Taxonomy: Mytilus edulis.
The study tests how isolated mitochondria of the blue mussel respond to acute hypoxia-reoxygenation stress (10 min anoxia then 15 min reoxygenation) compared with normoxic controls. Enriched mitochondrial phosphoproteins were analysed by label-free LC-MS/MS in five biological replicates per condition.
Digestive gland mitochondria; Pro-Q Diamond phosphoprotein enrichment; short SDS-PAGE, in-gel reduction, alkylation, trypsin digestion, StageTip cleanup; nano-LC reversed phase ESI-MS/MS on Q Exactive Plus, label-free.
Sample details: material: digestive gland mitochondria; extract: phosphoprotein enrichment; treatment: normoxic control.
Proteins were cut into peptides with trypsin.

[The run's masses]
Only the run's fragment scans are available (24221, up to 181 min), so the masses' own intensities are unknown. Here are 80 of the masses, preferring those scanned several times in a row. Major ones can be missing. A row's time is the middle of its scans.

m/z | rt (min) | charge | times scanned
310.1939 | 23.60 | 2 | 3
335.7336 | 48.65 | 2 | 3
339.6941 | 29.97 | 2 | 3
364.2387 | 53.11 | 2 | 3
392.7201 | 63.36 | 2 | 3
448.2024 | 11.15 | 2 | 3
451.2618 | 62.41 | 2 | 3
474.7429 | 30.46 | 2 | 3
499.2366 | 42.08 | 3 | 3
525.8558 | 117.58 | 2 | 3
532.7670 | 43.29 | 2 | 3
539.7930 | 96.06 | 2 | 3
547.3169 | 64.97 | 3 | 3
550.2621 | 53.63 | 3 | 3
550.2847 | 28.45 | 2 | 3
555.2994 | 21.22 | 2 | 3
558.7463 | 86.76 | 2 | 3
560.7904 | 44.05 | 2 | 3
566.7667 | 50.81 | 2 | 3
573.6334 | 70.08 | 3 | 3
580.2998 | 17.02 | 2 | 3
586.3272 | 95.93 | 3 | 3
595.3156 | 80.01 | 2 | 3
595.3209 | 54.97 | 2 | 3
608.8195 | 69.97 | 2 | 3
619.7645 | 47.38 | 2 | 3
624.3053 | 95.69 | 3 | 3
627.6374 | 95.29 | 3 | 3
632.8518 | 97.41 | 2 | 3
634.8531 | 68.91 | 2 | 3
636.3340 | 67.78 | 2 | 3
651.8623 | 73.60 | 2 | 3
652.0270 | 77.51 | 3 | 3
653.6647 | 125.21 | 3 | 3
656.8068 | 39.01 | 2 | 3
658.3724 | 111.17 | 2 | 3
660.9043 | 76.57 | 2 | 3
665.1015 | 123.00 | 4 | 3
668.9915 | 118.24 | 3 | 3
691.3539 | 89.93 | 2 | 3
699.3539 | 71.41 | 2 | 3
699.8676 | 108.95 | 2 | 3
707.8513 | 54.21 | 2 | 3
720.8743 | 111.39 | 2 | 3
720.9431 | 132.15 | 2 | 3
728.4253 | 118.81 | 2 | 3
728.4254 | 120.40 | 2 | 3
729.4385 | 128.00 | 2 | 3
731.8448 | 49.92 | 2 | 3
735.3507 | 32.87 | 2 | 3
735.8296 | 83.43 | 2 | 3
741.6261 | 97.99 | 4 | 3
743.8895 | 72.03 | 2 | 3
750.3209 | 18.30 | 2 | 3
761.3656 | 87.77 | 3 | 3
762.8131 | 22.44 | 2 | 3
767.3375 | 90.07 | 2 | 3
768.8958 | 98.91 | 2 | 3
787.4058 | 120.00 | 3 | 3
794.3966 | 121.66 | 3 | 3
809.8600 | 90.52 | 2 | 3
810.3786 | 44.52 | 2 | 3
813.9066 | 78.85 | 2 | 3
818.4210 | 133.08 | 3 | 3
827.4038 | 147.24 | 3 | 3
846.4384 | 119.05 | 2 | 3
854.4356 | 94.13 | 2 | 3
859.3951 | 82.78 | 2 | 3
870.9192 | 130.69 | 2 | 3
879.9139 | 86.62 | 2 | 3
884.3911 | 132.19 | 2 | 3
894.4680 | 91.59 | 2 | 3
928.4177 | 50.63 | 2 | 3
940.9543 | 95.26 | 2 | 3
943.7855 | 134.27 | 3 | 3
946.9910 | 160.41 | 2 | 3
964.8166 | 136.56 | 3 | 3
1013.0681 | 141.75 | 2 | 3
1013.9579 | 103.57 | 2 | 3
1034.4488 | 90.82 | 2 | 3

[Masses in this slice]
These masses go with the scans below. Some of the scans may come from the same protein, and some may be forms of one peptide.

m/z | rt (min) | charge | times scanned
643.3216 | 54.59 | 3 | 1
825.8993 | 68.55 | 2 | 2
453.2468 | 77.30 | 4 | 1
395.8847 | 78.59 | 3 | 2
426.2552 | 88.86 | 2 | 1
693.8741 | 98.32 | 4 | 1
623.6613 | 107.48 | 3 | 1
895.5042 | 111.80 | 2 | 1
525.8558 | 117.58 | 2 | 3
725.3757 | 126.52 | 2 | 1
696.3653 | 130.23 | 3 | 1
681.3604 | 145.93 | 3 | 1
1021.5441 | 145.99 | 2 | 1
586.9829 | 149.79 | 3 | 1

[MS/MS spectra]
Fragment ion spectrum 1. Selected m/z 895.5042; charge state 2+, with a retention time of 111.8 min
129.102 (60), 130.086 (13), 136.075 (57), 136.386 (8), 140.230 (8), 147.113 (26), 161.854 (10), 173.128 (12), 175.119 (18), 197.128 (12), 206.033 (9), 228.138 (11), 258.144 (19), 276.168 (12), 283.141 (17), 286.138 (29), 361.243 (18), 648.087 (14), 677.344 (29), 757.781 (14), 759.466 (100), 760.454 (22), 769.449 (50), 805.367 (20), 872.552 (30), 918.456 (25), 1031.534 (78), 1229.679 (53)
Matched peaks: y1-18 at 129.102 | y1-17 at 130.086 | y1 at 147.113 | a3 at 258.144 | internal-FK at 276.168 | b3 at 286.138 | y3 at 361.243 | y7 at 759.466 | b7 at 805.367 | y8 at 872.552 | b8 at 918.456 | b9 at 1031.534 | y11 at 1229.679
Sequence: DGLFKDEIIPTTVTIK (prob. 90%)

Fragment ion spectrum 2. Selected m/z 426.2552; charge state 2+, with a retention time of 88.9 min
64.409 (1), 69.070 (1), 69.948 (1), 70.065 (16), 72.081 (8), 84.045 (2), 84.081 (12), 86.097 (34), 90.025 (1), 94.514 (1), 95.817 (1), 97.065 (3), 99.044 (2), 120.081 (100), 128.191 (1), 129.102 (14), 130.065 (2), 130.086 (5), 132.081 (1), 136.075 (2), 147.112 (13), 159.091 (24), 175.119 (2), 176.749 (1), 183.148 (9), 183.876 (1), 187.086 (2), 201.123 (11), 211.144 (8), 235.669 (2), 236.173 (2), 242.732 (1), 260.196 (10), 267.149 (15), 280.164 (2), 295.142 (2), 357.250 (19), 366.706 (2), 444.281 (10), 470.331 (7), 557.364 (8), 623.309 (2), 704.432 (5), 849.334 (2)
Matched peaks: imm. P at 70.065 | imm. K-17 at 84.081 | imm. L/I at 86.097 | imm. F at 120.081 | y1-18 at 129.102 | y1-17 at 130.086 | y1 at 147.112 | internal-PL-28 at 183.148 | internal-LS at 201.123 | internal-PL at 211.144 | y2 at 260.196 | a2 at 267.149 | b2 at 295.142 | y3 at 357.250 | y4 at 444.281 | y5 at 557.364 | y6 at 704.432
Sequence: FFLSPLK (prob. 99%)

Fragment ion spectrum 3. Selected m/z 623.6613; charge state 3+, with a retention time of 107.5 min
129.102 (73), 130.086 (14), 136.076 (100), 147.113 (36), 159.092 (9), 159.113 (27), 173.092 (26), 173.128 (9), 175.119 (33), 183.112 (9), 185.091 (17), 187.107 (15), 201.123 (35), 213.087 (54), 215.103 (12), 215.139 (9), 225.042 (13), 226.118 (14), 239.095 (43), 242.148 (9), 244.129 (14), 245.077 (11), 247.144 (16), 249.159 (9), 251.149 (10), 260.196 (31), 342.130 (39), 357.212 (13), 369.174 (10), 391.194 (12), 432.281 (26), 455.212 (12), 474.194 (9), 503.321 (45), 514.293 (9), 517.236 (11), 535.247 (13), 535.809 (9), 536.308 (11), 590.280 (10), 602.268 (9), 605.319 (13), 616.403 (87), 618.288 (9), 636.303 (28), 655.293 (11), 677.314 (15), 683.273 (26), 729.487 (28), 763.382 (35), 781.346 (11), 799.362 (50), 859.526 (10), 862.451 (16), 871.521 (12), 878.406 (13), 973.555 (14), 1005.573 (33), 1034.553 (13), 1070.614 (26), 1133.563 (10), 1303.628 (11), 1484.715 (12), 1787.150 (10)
Matched peaks: y1-18 at 129.102 | y1-17 at 130.086 | imm. Y at 136.076 | y1 at 147.113 | internal-ATA-18 at 226.118 | internal-ATA at 244.129 | y2 at 260.196 | internal-PDE at 342.130 | internal-LATA at 357.212 | internal-FKD at 391.194 | y4 at 432.281 | internal-PDEL at 455.212 | y5 at 503.321 | b5-18 at 517.236 | b5 at 535.247 | y10(2+) at 535.809 | y10(2+) isotope at 536.308 | y6 at 616.403 | b6-18 at 618.288 | b6 at 636.303 | y7 at 729.487 | b7-18 at 781.346 | b7 at 799.362 | b8-18 at 878.406 | y9 at 973.555 | y10 at 1070.614
Sequence: GSFKDTYPDELLATALK (prob. 99%)

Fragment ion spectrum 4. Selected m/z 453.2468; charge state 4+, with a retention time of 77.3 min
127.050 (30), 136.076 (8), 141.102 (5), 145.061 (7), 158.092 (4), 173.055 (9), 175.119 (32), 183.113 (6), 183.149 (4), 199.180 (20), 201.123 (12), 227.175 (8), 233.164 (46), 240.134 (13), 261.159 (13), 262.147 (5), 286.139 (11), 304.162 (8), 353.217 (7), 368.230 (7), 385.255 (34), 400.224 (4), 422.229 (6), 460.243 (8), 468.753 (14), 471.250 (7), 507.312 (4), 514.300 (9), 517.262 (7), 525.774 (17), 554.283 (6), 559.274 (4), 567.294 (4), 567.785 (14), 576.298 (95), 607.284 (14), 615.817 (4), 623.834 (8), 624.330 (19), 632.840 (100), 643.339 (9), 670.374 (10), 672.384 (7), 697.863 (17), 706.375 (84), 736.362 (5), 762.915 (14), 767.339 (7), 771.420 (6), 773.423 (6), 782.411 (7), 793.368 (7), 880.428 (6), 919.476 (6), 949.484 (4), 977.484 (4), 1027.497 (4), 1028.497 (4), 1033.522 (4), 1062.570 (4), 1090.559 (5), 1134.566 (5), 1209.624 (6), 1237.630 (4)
Matched peaks: a2 at 145.061 | y1-17 at 158.092 | b2 at 173.055 | y1 at 175.119 | internal-LL-28 at 199.180 | internal-LL at 227.175 | internal-LF-28 at 233.164 | internal-LF at 261.159 | b3 at 286.139 | y3-17 at 368.230 | y3 at 385.255 | y6(2+) at 400.224 | y10(3+) at 422.229 | y7-17(2+) at 460.243 | y7(2+) at 468.753 | y11(3+) at 471.250 | y4 at 514.300 | y8-17(2+) at 517.262 | y8(2+) at 525.774 | y9-18(2+) at 567.294 | y9-17(2+) at 567.785 | y9(2+) at 576.298 | y10-18(2+) at 623.834 | y10-17(2+) at 624.330 | y10(2+) at 632.840 | y5 at 643.339 | y11-17(2+) at 697.863 | y11(2+) at 706.375 | y12(2+) at 762.915 | y6-17 at 782.411 | y7-17 at 919.476 | y8-17 at 1033.522 | y9-17 at 1134.566
Sequence: GDLLFLTNHREEPIR (prob. 99%)

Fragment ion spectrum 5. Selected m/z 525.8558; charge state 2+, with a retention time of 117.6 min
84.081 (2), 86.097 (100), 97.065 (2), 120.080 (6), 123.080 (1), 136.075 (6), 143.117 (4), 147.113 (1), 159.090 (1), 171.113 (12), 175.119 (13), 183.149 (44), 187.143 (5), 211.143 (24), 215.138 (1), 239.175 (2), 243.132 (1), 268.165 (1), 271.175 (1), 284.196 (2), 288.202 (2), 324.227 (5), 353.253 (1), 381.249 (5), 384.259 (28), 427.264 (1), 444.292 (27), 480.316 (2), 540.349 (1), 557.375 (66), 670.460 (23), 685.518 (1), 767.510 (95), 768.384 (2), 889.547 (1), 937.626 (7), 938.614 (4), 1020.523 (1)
Matched peaks: imm. L/I at 86.097 | a2 at 143.117 | b2 at 171.113 | y1 at 175.119 | internal-LP-28 at 183.149 | internal-LP at 211.143 | internal-GLP at 268.165 | y2-17 at 271.175 | b3 at 284.196 | y2 at 288.202 | internal-LPI at 324.227 | a4 at 353.253 | b4 at 381.249 | y7(2+) at 384.259 | y4-17 at 427.264 | y4 at 444.292 | internal-PILGV at 480.316 | y5-17 at 540.349 | y5 at 557.375 | y6 at 670.460 | y7 at 767.510 | y9 at 937.626
Sequence: LGLPILGVIR (prob. 99%)

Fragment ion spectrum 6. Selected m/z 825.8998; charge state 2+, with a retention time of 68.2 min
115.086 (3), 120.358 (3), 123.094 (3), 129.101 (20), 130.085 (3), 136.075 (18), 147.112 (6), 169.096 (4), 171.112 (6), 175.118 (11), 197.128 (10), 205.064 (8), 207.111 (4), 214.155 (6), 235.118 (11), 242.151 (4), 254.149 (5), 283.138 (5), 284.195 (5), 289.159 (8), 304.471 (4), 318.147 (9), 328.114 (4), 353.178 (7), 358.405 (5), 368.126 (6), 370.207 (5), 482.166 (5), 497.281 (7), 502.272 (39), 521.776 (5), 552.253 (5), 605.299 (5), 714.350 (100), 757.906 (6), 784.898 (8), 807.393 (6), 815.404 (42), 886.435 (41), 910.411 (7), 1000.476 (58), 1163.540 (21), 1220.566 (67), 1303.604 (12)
Matched peaks: imm. Y at 136.075 | b2 at 171.112 | y1 at 175.118 | internal-M(+15.99)G at 205.064 | b3 at 284.195 | y2 at 289.159 | internal-GIM(+15.99) at 318.147 | internal-M(+15.99)GY at 368.126 | internal-M(+15.99)GYN at 482.166 | y4 at 502.272 | y6 at 714.350 | y7 at 815.404 | y8 at 886.435 | y9 at 1000.476 | y10 at 1163.540 | y11 at 1220.566 | y12-64 at 1303.604
Sequence: IGIM(+15.99)GYNATPDNVNR (prob. 99%)

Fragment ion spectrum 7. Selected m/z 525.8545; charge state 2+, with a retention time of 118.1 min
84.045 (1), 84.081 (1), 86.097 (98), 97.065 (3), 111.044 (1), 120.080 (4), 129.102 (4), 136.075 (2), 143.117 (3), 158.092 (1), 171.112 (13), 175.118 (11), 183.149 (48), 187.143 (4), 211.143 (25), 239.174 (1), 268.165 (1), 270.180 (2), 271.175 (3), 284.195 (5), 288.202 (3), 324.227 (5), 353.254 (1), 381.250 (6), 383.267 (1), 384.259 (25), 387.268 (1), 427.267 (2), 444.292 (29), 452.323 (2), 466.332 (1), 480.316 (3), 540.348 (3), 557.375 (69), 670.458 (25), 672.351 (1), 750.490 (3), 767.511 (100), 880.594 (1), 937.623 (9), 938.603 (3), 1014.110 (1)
Same precursor as scan 5. The peaks in common include scan 5's y1, y2, y4, y5, y6, y7, y7(2+) and y9.
Matched peaks: imm. L/I at 86.097 | a2 at 143.117 | y1-17 at 158.092 | b2 at 171.112 | y1 at 175.118 | internal-LP-28 at 183.149 | internal-LP at 211.143 | internal-GLP at 268.165 | internal-LGV at 270.180 | y2-17 at 271.175 | b3 at 284.195 | y2 at 288.202 | internal-LPI at 324.227 | a4 at 353.254 | b4 at 381.250 | internal-ILGV at 383.267 | y7(2+) at 384.259 | y3 at 387.268 | y4-17 at 427.267 | y4 at 444.292 | internal-PILGV at 480.316 | y5-17 at 540.348 | y5 at 557.375 | y6 at 670.458 | y7-17 at 750.490 | y7 at 767.511 | y8 at 880.594 | y9 at 937.623
Sequence: LGLPILGVIR (prob. 99%)

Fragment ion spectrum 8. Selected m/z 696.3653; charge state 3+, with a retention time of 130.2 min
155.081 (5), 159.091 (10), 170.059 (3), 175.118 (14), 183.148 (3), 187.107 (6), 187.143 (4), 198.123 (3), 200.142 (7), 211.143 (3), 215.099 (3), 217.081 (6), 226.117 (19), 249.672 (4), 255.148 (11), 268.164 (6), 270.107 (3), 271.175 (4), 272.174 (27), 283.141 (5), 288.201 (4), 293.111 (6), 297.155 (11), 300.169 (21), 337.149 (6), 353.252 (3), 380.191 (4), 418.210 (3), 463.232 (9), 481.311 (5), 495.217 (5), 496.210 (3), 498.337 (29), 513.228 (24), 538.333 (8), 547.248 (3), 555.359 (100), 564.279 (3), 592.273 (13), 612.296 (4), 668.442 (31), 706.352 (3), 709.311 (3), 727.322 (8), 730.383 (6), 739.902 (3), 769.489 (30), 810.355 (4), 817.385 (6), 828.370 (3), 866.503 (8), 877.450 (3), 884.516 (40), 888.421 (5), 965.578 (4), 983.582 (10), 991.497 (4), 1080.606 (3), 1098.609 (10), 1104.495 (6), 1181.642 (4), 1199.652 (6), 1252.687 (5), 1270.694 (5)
Matched peaks: internal-GP at 155.081 | imm. W at 159.091 | y1 at 175.118 | internal-PL-28 at 183.148 | internal-PQ-28 at 198.123 | internal-PL at 211.143 | internal-TD at 217.081 | internal-PQ at 226.117 | y4(2+) at 249.672 | internal-LGP at 268.164 | y2-17 at 271.175 | a2 at 272.174 | y2 at 288.201 | internal-YE at 293.111 | internal-PQA at 297.155 | b2 at 300.169 | b3 at 463.232 | y4-17 at 481.311 | y4 at 498.337 | internal-PQATD at 513.228 | y5-17 at 538.333 | y5 at 555.359 | a4 at 564.279 | b4 at 592.273 | internal-PQATDV at 612.296 | y6 at 668.442 | y7 at 769.489 | b6 at 817.385 | y8-18 at 866.503 | y8 at 884.516 | b7 at 888.421 | y9-18 at 965.578 | y9 at 983.582 | y10-18 at 1080.606 | y10 at 1098.609 | b9 at 1104.495 | y11-18 at 1181.642 | y11 at 1199.652 | y12-18 at 1252.687 | y12 at 1270.694
Sequence: WLYEPQATDVDTLGPLIR (prob. 99%)

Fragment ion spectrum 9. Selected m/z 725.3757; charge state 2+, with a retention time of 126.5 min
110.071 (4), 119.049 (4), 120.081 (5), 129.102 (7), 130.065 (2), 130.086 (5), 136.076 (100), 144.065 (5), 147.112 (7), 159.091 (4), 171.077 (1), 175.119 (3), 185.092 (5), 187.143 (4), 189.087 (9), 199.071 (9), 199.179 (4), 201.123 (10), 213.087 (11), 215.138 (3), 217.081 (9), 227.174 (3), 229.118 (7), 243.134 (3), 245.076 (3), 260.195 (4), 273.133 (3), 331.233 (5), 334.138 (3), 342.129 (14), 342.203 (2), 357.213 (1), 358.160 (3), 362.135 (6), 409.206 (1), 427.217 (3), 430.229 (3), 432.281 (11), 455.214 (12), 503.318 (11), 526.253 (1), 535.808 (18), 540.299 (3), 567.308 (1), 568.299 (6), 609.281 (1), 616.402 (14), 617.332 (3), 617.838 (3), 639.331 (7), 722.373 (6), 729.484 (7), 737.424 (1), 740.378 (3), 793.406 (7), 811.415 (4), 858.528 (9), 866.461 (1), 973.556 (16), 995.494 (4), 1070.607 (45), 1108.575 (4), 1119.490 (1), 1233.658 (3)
Compared with scan 3, the neutral mass is about 419.23 Da lighter. Shared peaks include scan 3's y2, y4, y5, y6, y7, y9, y10 and y10(2+). Shifted by that mass: that scan's b6 to 217.081 (b2 here).
Matched peaks: y1-18 at 129.102 | y1-17 at 130.086 | imm. Y at 136.076 | y1 at 147.112 | internal-PD-28 at 185.092 | a2 at 189.087 | b2-18 at 199.071 | internal-LL-28 at 199.179 | internal-PD at 213.087 | internal-EL-28 at 215.138 | b2 at 217.081 | internal-LL at 227.174 | internal-EL at 243.134 | internal-DE at 245.076 | y2 at 260.195 | y3 at 331.233 | internal-PDE at 342.129 | internal-LATA at 357.213 | internal-DEL at 358.160 | b3-18 at 362.135 | y4 at 432.281 | internal-PDEL at 455.214 | y5 at 503.318 | y10(2+) at 535.808 | internal-PDELL at 568.299 | y6 at 616.402 | y11(2+) at 617.332 | y11(2+) isotope at 617.838 | internal-PDELLA at 639.331 | y7 at 729.484 | y8 at 858.528 | y9 at 973.556 | y10 at 1070.607
Sequence: DTYPDELLATALK (prob. 99%)

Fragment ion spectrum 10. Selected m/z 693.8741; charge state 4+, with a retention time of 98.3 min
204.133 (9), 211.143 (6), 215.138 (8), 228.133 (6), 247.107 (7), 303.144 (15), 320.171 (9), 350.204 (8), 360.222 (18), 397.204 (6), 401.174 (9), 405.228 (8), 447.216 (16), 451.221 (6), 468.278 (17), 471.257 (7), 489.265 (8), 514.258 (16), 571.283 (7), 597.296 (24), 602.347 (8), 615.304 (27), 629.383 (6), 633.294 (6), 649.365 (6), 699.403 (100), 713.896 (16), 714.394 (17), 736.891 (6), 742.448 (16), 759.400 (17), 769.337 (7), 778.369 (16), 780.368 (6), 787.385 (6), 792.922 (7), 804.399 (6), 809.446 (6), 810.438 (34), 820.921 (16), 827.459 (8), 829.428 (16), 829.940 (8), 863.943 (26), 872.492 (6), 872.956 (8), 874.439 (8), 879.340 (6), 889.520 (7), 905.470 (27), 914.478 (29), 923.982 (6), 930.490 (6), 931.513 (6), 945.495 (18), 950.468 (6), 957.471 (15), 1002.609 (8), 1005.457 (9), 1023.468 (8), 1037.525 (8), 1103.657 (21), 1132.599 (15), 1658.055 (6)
Matched peaks: y2 at 204.133 | internal-PL at 211.143 | internal-LT at 215.138 | internal-VQ at 228.133 | b2-17 at 303.144 | b2 at 320.171 | y7(2+) at 350.204 | y4 at 360.222 | internal-PLEG at 397.204 | y8-18(2+) at 405.228 | y5-18 at 471.257 | y5 at 489.265 | y6 at 602.347 | b5 at 629.383 | b11(2+) at 649.365 | y7 at 699.403 | b12(2+) at 713.896 | b12(2+) isotope at 714.394 | b6 at 742.448 | y8-18 at 809.446 | y8-17 at 810.438 | b15-17(2+) at 820.921 | y8 at 827.459 | b15(2+) at 829.428 | b16-18(2+) at 863.943 | b7-17 at 872.492 | b16(2+) at 872.956 | b7 at 889.520 | b17-18(2+) at 914.478 | b8 at 1002.609 | b9 at 1103.657
Sequence: YRPVLLFLTHGESSGSTVQPLEGVGK at M+1 (prob. 99%)

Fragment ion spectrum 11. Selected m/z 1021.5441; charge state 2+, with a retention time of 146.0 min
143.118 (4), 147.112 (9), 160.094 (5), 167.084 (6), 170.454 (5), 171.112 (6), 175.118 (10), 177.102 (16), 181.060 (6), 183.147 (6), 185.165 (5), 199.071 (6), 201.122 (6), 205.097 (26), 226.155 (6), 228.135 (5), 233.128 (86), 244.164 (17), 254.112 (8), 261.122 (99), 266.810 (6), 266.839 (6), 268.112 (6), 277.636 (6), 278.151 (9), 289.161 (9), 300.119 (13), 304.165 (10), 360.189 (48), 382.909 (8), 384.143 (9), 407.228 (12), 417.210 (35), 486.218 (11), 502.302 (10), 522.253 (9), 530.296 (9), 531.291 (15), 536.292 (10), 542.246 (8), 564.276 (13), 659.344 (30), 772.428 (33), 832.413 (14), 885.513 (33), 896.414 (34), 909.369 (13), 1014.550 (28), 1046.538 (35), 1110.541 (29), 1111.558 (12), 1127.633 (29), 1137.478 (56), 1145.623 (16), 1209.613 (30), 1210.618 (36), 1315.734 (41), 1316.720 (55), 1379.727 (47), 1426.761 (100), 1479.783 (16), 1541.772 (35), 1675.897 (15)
Matched peaks: y1 at 147.112 | a2 at 177.102 | b2 at 205.097 | y2-18 at 226.155 | y2 at 244.164 | b3 at 304.165 | y3 at 407.228 | y4 at 522.253 | b5 at 564.276 | y7-64 at 832.413 | y7 at 896.414 | y9 at 1110.541 | y10 at 1209.613 | y10 isotope at 1210.618 | y12 at 1379.727
Sequence: GFVPYVGIVTILM(+15.99)NDYPK (prob. 90%)

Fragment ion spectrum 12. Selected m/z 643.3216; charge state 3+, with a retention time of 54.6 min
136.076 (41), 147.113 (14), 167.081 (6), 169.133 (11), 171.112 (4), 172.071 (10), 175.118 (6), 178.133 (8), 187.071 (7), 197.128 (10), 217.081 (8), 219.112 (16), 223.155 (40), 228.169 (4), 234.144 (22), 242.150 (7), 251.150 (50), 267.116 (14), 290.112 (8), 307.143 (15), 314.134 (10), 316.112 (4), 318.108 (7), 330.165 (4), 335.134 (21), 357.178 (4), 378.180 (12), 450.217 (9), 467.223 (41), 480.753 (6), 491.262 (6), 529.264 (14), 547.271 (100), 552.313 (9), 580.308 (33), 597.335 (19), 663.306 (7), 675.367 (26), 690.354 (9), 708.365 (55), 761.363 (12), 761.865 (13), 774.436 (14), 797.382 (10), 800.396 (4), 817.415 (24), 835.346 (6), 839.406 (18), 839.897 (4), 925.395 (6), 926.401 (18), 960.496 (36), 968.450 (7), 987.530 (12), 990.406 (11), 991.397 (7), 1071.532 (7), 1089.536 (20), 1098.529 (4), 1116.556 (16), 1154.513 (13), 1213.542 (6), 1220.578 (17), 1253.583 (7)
Matched peaks: y1 at 147.113 | a2 at 223.155 | y2 at 234.144 | b2 at 251.150 | internal-PSE at 314.134 | internal-EGE at 316.112 | y4 at 450.217 | y9(2+) at 480.753 | y5-18 at 529.264 | y5 at 547.271 | y6 at 675.367 | b6-17 at 690.354 | y7 at 774.436 | y9 at 960.496 | y10-18 at 1071.532 | y10 at 1089.536 | y11 at 1220.578
Sequence: HLVDLQ(+0.98)MEGEVKPSESK at M+1 (prob. 70%); alternatively HLVDLQMEGEVKPSESK at M+2 (prob. 20%)
The extra dalton could be deamidation or an isotope peak.

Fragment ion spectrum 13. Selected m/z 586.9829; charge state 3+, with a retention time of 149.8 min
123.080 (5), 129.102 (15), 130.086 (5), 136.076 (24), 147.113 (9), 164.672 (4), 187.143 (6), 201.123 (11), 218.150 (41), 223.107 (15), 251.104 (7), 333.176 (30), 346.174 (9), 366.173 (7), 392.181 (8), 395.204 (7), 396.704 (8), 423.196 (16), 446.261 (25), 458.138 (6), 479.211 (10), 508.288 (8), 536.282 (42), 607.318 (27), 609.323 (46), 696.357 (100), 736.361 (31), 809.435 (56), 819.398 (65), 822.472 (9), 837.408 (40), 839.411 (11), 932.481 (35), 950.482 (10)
Matched peaks: y1-18 at 129.102 | y1-17 at 130.086 | imm. Y at 136.076 | y1 at 147.113 | y2-17 at 201.123 | y2 at 218.150 | internal-SY-28 at 223.107 | internal-SY at 251.104 | y3 at 333.176 | internal-LDH at 366.173 | internal-YLD at 392.181 | a4 at 395.204 | b4 at 423.196 | y4 at 446.261 | internal-SYLD at 479.211 | a5 at 508.288 | b5 at 536.282 | b6 at 607.318 | y5 at 609.323 | y6 at 696.357 | b7 at 736.361 | y7 at 809.435 | b8-18 at 819.398 | b8 at 837.408 | b9-18 at 932.481
Sequence: GLDHIAETILSYLDAK (prob. 99%)

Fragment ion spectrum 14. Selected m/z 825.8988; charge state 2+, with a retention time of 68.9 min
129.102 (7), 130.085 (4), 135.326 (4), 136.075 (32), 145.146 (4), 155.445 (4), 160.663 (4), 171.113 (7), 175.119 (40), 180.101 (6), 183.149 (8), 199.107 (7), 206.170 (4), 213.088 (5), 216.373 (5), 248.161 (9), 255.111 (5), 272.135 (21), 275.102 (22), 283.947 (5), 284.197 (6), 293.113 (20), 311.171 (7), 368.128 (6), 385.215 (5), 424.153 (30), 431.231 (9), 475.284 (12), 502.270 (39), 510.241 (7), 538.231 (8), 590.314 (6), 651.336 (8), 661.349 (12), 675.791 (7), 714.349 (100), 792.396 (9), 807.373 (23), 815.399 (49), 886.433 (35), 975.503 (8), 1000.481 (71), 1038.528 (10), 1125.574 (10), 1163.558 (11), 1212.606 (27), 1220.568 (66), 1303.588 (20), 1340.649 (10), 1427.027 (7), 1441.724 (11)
Same precursor as scan 6. Recurring here: that scan's y1, y4, y6, y7, y8, y9, y10 and y11.
Matched peaks: imm. Y at 136.075 | b2 at 171.113 | y1 at 175.119 | internal-TP at 199.107 | internal-PD at 213.088 | y2-17 at 272.135 | b3 at 284.197 | internal-M(+15.99)GY at 368.128 | b4 at 431.231 | y4 at 502.270 | y12-17(2+) at 675.791 | y6 at 714.349 | y7 at 815.399 | y8 at 886.433 | y9 at 1000.481 | y10 at 1163.558 | y11 at 1220.568
Sequence: IGIM(+15.99)GYNATPDNVNR (prob. 99%)

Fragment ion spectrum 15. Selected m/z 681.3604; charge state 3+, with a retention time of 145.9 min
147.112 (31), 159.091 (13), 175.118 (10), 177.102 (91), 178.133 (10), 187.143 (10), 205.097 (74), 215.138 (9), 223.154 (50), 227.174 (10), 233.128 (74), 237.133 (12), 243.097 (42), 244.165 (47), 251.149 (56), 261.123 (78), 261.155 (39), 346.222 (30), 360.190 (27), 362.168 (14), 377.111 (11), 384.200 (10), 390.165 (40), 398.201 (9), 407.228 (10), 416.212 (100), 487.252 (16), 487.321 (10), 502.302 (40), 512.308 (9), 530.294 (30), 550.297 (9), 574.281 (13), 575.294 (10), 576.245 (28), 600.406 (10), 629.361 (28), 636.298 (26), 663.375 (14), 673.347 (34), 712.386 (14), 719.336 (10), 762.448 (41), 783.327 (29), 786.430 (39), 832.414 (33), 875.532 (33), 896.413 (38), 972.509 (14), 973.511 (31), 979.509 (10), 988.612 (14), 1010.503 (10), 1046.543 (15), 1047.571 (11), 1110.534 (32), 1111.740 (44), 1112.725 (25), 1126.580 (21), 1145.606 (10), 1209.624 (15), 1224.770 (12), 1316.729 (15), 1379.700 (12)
Same neutral mass as scan 11, in a different charge state and at about the same time. Recurring here: scan 11's b2, y1, y2, y3, y7, y9, y10 and y12.
Matched peaks: y1 at 147.112 | a2 at 177.102 | b2 at 205.097 | y2 at 244.165 | internal-VPY at 360.190 | internal-M(+15.99)ND at 377.111 | y3 at 407.228 | internal-PYVGI at 530.294 | internal-PYVGIV at 629.361 | y5 at 636.298 | y6-64 at 719.336 | y6 at 783.327 | y7-64 at 832.414 | y7 at 896.413 | y9-64 at 1046.543 | y9 at 1110.534 | y10 at 1209.624 | y12 at 1379.700
Sequence: GFVPYVGIVTILM(+15.99)NDYPK (prob. 99%)

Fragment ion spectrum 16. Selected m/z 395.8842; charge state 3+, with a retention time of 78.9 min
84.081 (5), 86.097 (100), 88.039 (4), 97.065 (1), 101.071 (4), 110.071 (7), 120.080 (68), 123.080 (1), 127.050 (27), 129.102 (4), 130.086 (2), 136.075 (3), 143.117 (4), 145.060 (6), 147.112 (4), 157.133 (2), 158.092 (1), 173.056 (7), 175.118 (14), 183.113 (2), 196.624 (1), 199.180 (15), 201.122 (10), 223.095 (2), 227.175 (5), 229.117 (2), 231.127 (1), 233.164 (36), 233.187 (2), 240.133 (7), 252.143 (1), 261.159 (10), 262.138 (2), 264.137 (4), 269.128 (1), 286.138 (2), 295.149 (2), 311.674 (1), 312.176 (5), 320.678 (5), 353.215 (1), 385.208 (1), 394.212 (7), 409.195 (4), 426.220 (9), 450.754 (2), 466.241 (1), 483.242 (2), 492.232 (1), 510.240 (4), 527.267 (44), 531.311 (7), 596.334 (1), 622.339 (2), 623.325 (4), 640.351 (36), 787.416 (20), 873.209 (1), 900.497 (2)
Against scan 4, this peptide measures about 624.33 Da lighter. Recurring here: scan 4's b2, b3 and y1. Shifted by that mass, divided by the ion's charge: that scan's y9(2+) to 264.137 (y4(2+) here), y10(2+) to 320.678 (y5(2+) here), y11(2+) to 394.212 (y6(2+) here), y12(2+) to 450.754 (y7(2+) here).
Matched peaks: imm. L/I at 86.097 | imm. D at 88.039 | imm. H at 110.071 | imm. F at 120.080 | a2 at 145.060 | y1-17 at 158.092 | b2 at 173.056 | y1 at 175.118 | internal-LL-28 at 199.180 | internal-DL-28 at 201.122 | internal-LL at 227.175 | internal-DL at 229.117 | internal-LF-28 at 233.164 | internal-LF at 261.159 | y4(2+) at 264.137 | b3 at 286.138 | y2-17 at 295.149 | y5-18(2+) at 311.674 | y2 at 312.176 | y5(2+) at 320.678 | y6-18(2+) at 385.208 | y6(2+) at 394.212 | y3-17 at 409.195 | y3 at 426.220 | y7(2+) at 450.754 | internal-LTNH at 466.241 | y4-17 at 510.240 | y4 at 527.267 | y5-18 at 622.339 | y5-17 at 623.325 | y5 at 640.351 | y6 at 787.416 | y7 at 900.497
Sequence: GDLLFLTNHR (prob. 99%)

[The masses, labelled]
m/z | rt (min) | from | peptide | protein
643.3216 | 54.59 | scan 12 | HLVDLQ(+0.98)MEGEVKPSESK at M+1 (uncertain) | UspA domain-containing protein (A0A8S3R098)
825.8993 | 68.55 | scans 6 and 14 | IGIM(+15.99)GYNATPDNVNR | alanine--glyoxylate transaminase (A0A8S3T2C7)
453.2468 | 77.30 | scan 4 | GDLLFLTNHREEPIR | Signal peptidase complex catalytic subunit SEC11 (A0A8S3SJ12)
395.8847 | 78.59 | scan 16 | GDLLFLTNHR | Signal peptidase complex catalytic subunit SEC11 (A0A8S3SJ12)
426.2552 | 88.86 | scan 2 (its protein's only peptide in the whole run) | FFLSPLK | Chloride channel CLIC-like protein 1 (A0A8S3UUC5) (rests on one peptide)
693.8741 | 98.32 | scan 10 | YRPVLLFLTHGESSGSTVQPLEGVGK at M+1 | alanine--glyoxylate transaminase (A0A8S3T2C7)
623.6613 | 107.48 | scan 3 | GSFKDTYPDELLATALK | ACAA1 (A0A8S3Q8A2)
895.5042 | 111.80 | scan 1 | DGLFKDEIIPTTVTIK | ACAA1 (A0A8S3Q8A2)
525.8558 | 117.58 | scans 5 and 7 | LGLPILGVIR | ACAA1 (A0A8S3Q8A2)
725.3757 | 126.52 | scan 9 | DTYPDELLATALK | ACAA1 (A0A8S3Q8A2)
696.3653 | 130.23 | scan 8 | WLYEPQATDVDTLGPLIR | UspA domain-containing protein (A0A8S3R098)
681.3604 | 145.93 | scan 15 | GFVPYVGIVTILM(+15.99)NDYPK | Signal peptidase complex catalytic subunit SEC11 (A0A8S3SJ12)
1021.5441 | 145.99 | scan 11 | GFVPYVGIVTILM(+15.99)NDYPK | Signal peptidase complex catalytic subunit SEC11 (A0A8S3SJ12)
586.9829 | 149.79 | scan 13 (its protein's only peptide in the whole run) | GLDHIAETILSYLDAK | FBXW1_11 (A0A8S3Q253) (rests on one peptide)

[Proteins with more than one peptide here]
- Scans 1, 3, 5, 7 and 9: 4 peptides of ACAA1 (MEDL_8492, A0A8S3Q8A2). These scans cover residues 53-69, 215-230 and 294-303 of its 422 residues.
- Scans 4, 11, 15 and 16: 3 peptides of Signal peptidase complex catalytic subunit SEC11 (MEDL_33669, A0A8S3SJ12). These scans cover residues 67-81 and 133-150 of its 168 residues.
- Scans 6, 10 and 14: 2 peptides of alanine--glyoxylate transaminase (MEDL_37906, A0A8S3T2C7). These scans cover residues 32-57 and 245-259 of its 277 residues.
- Scans 8 and 12: 2 peptides of UspA domain-containing protein (MEDL_14605, A0A8S3R098). These scans cover residues 57-74 and 90-106 of its 164 residues.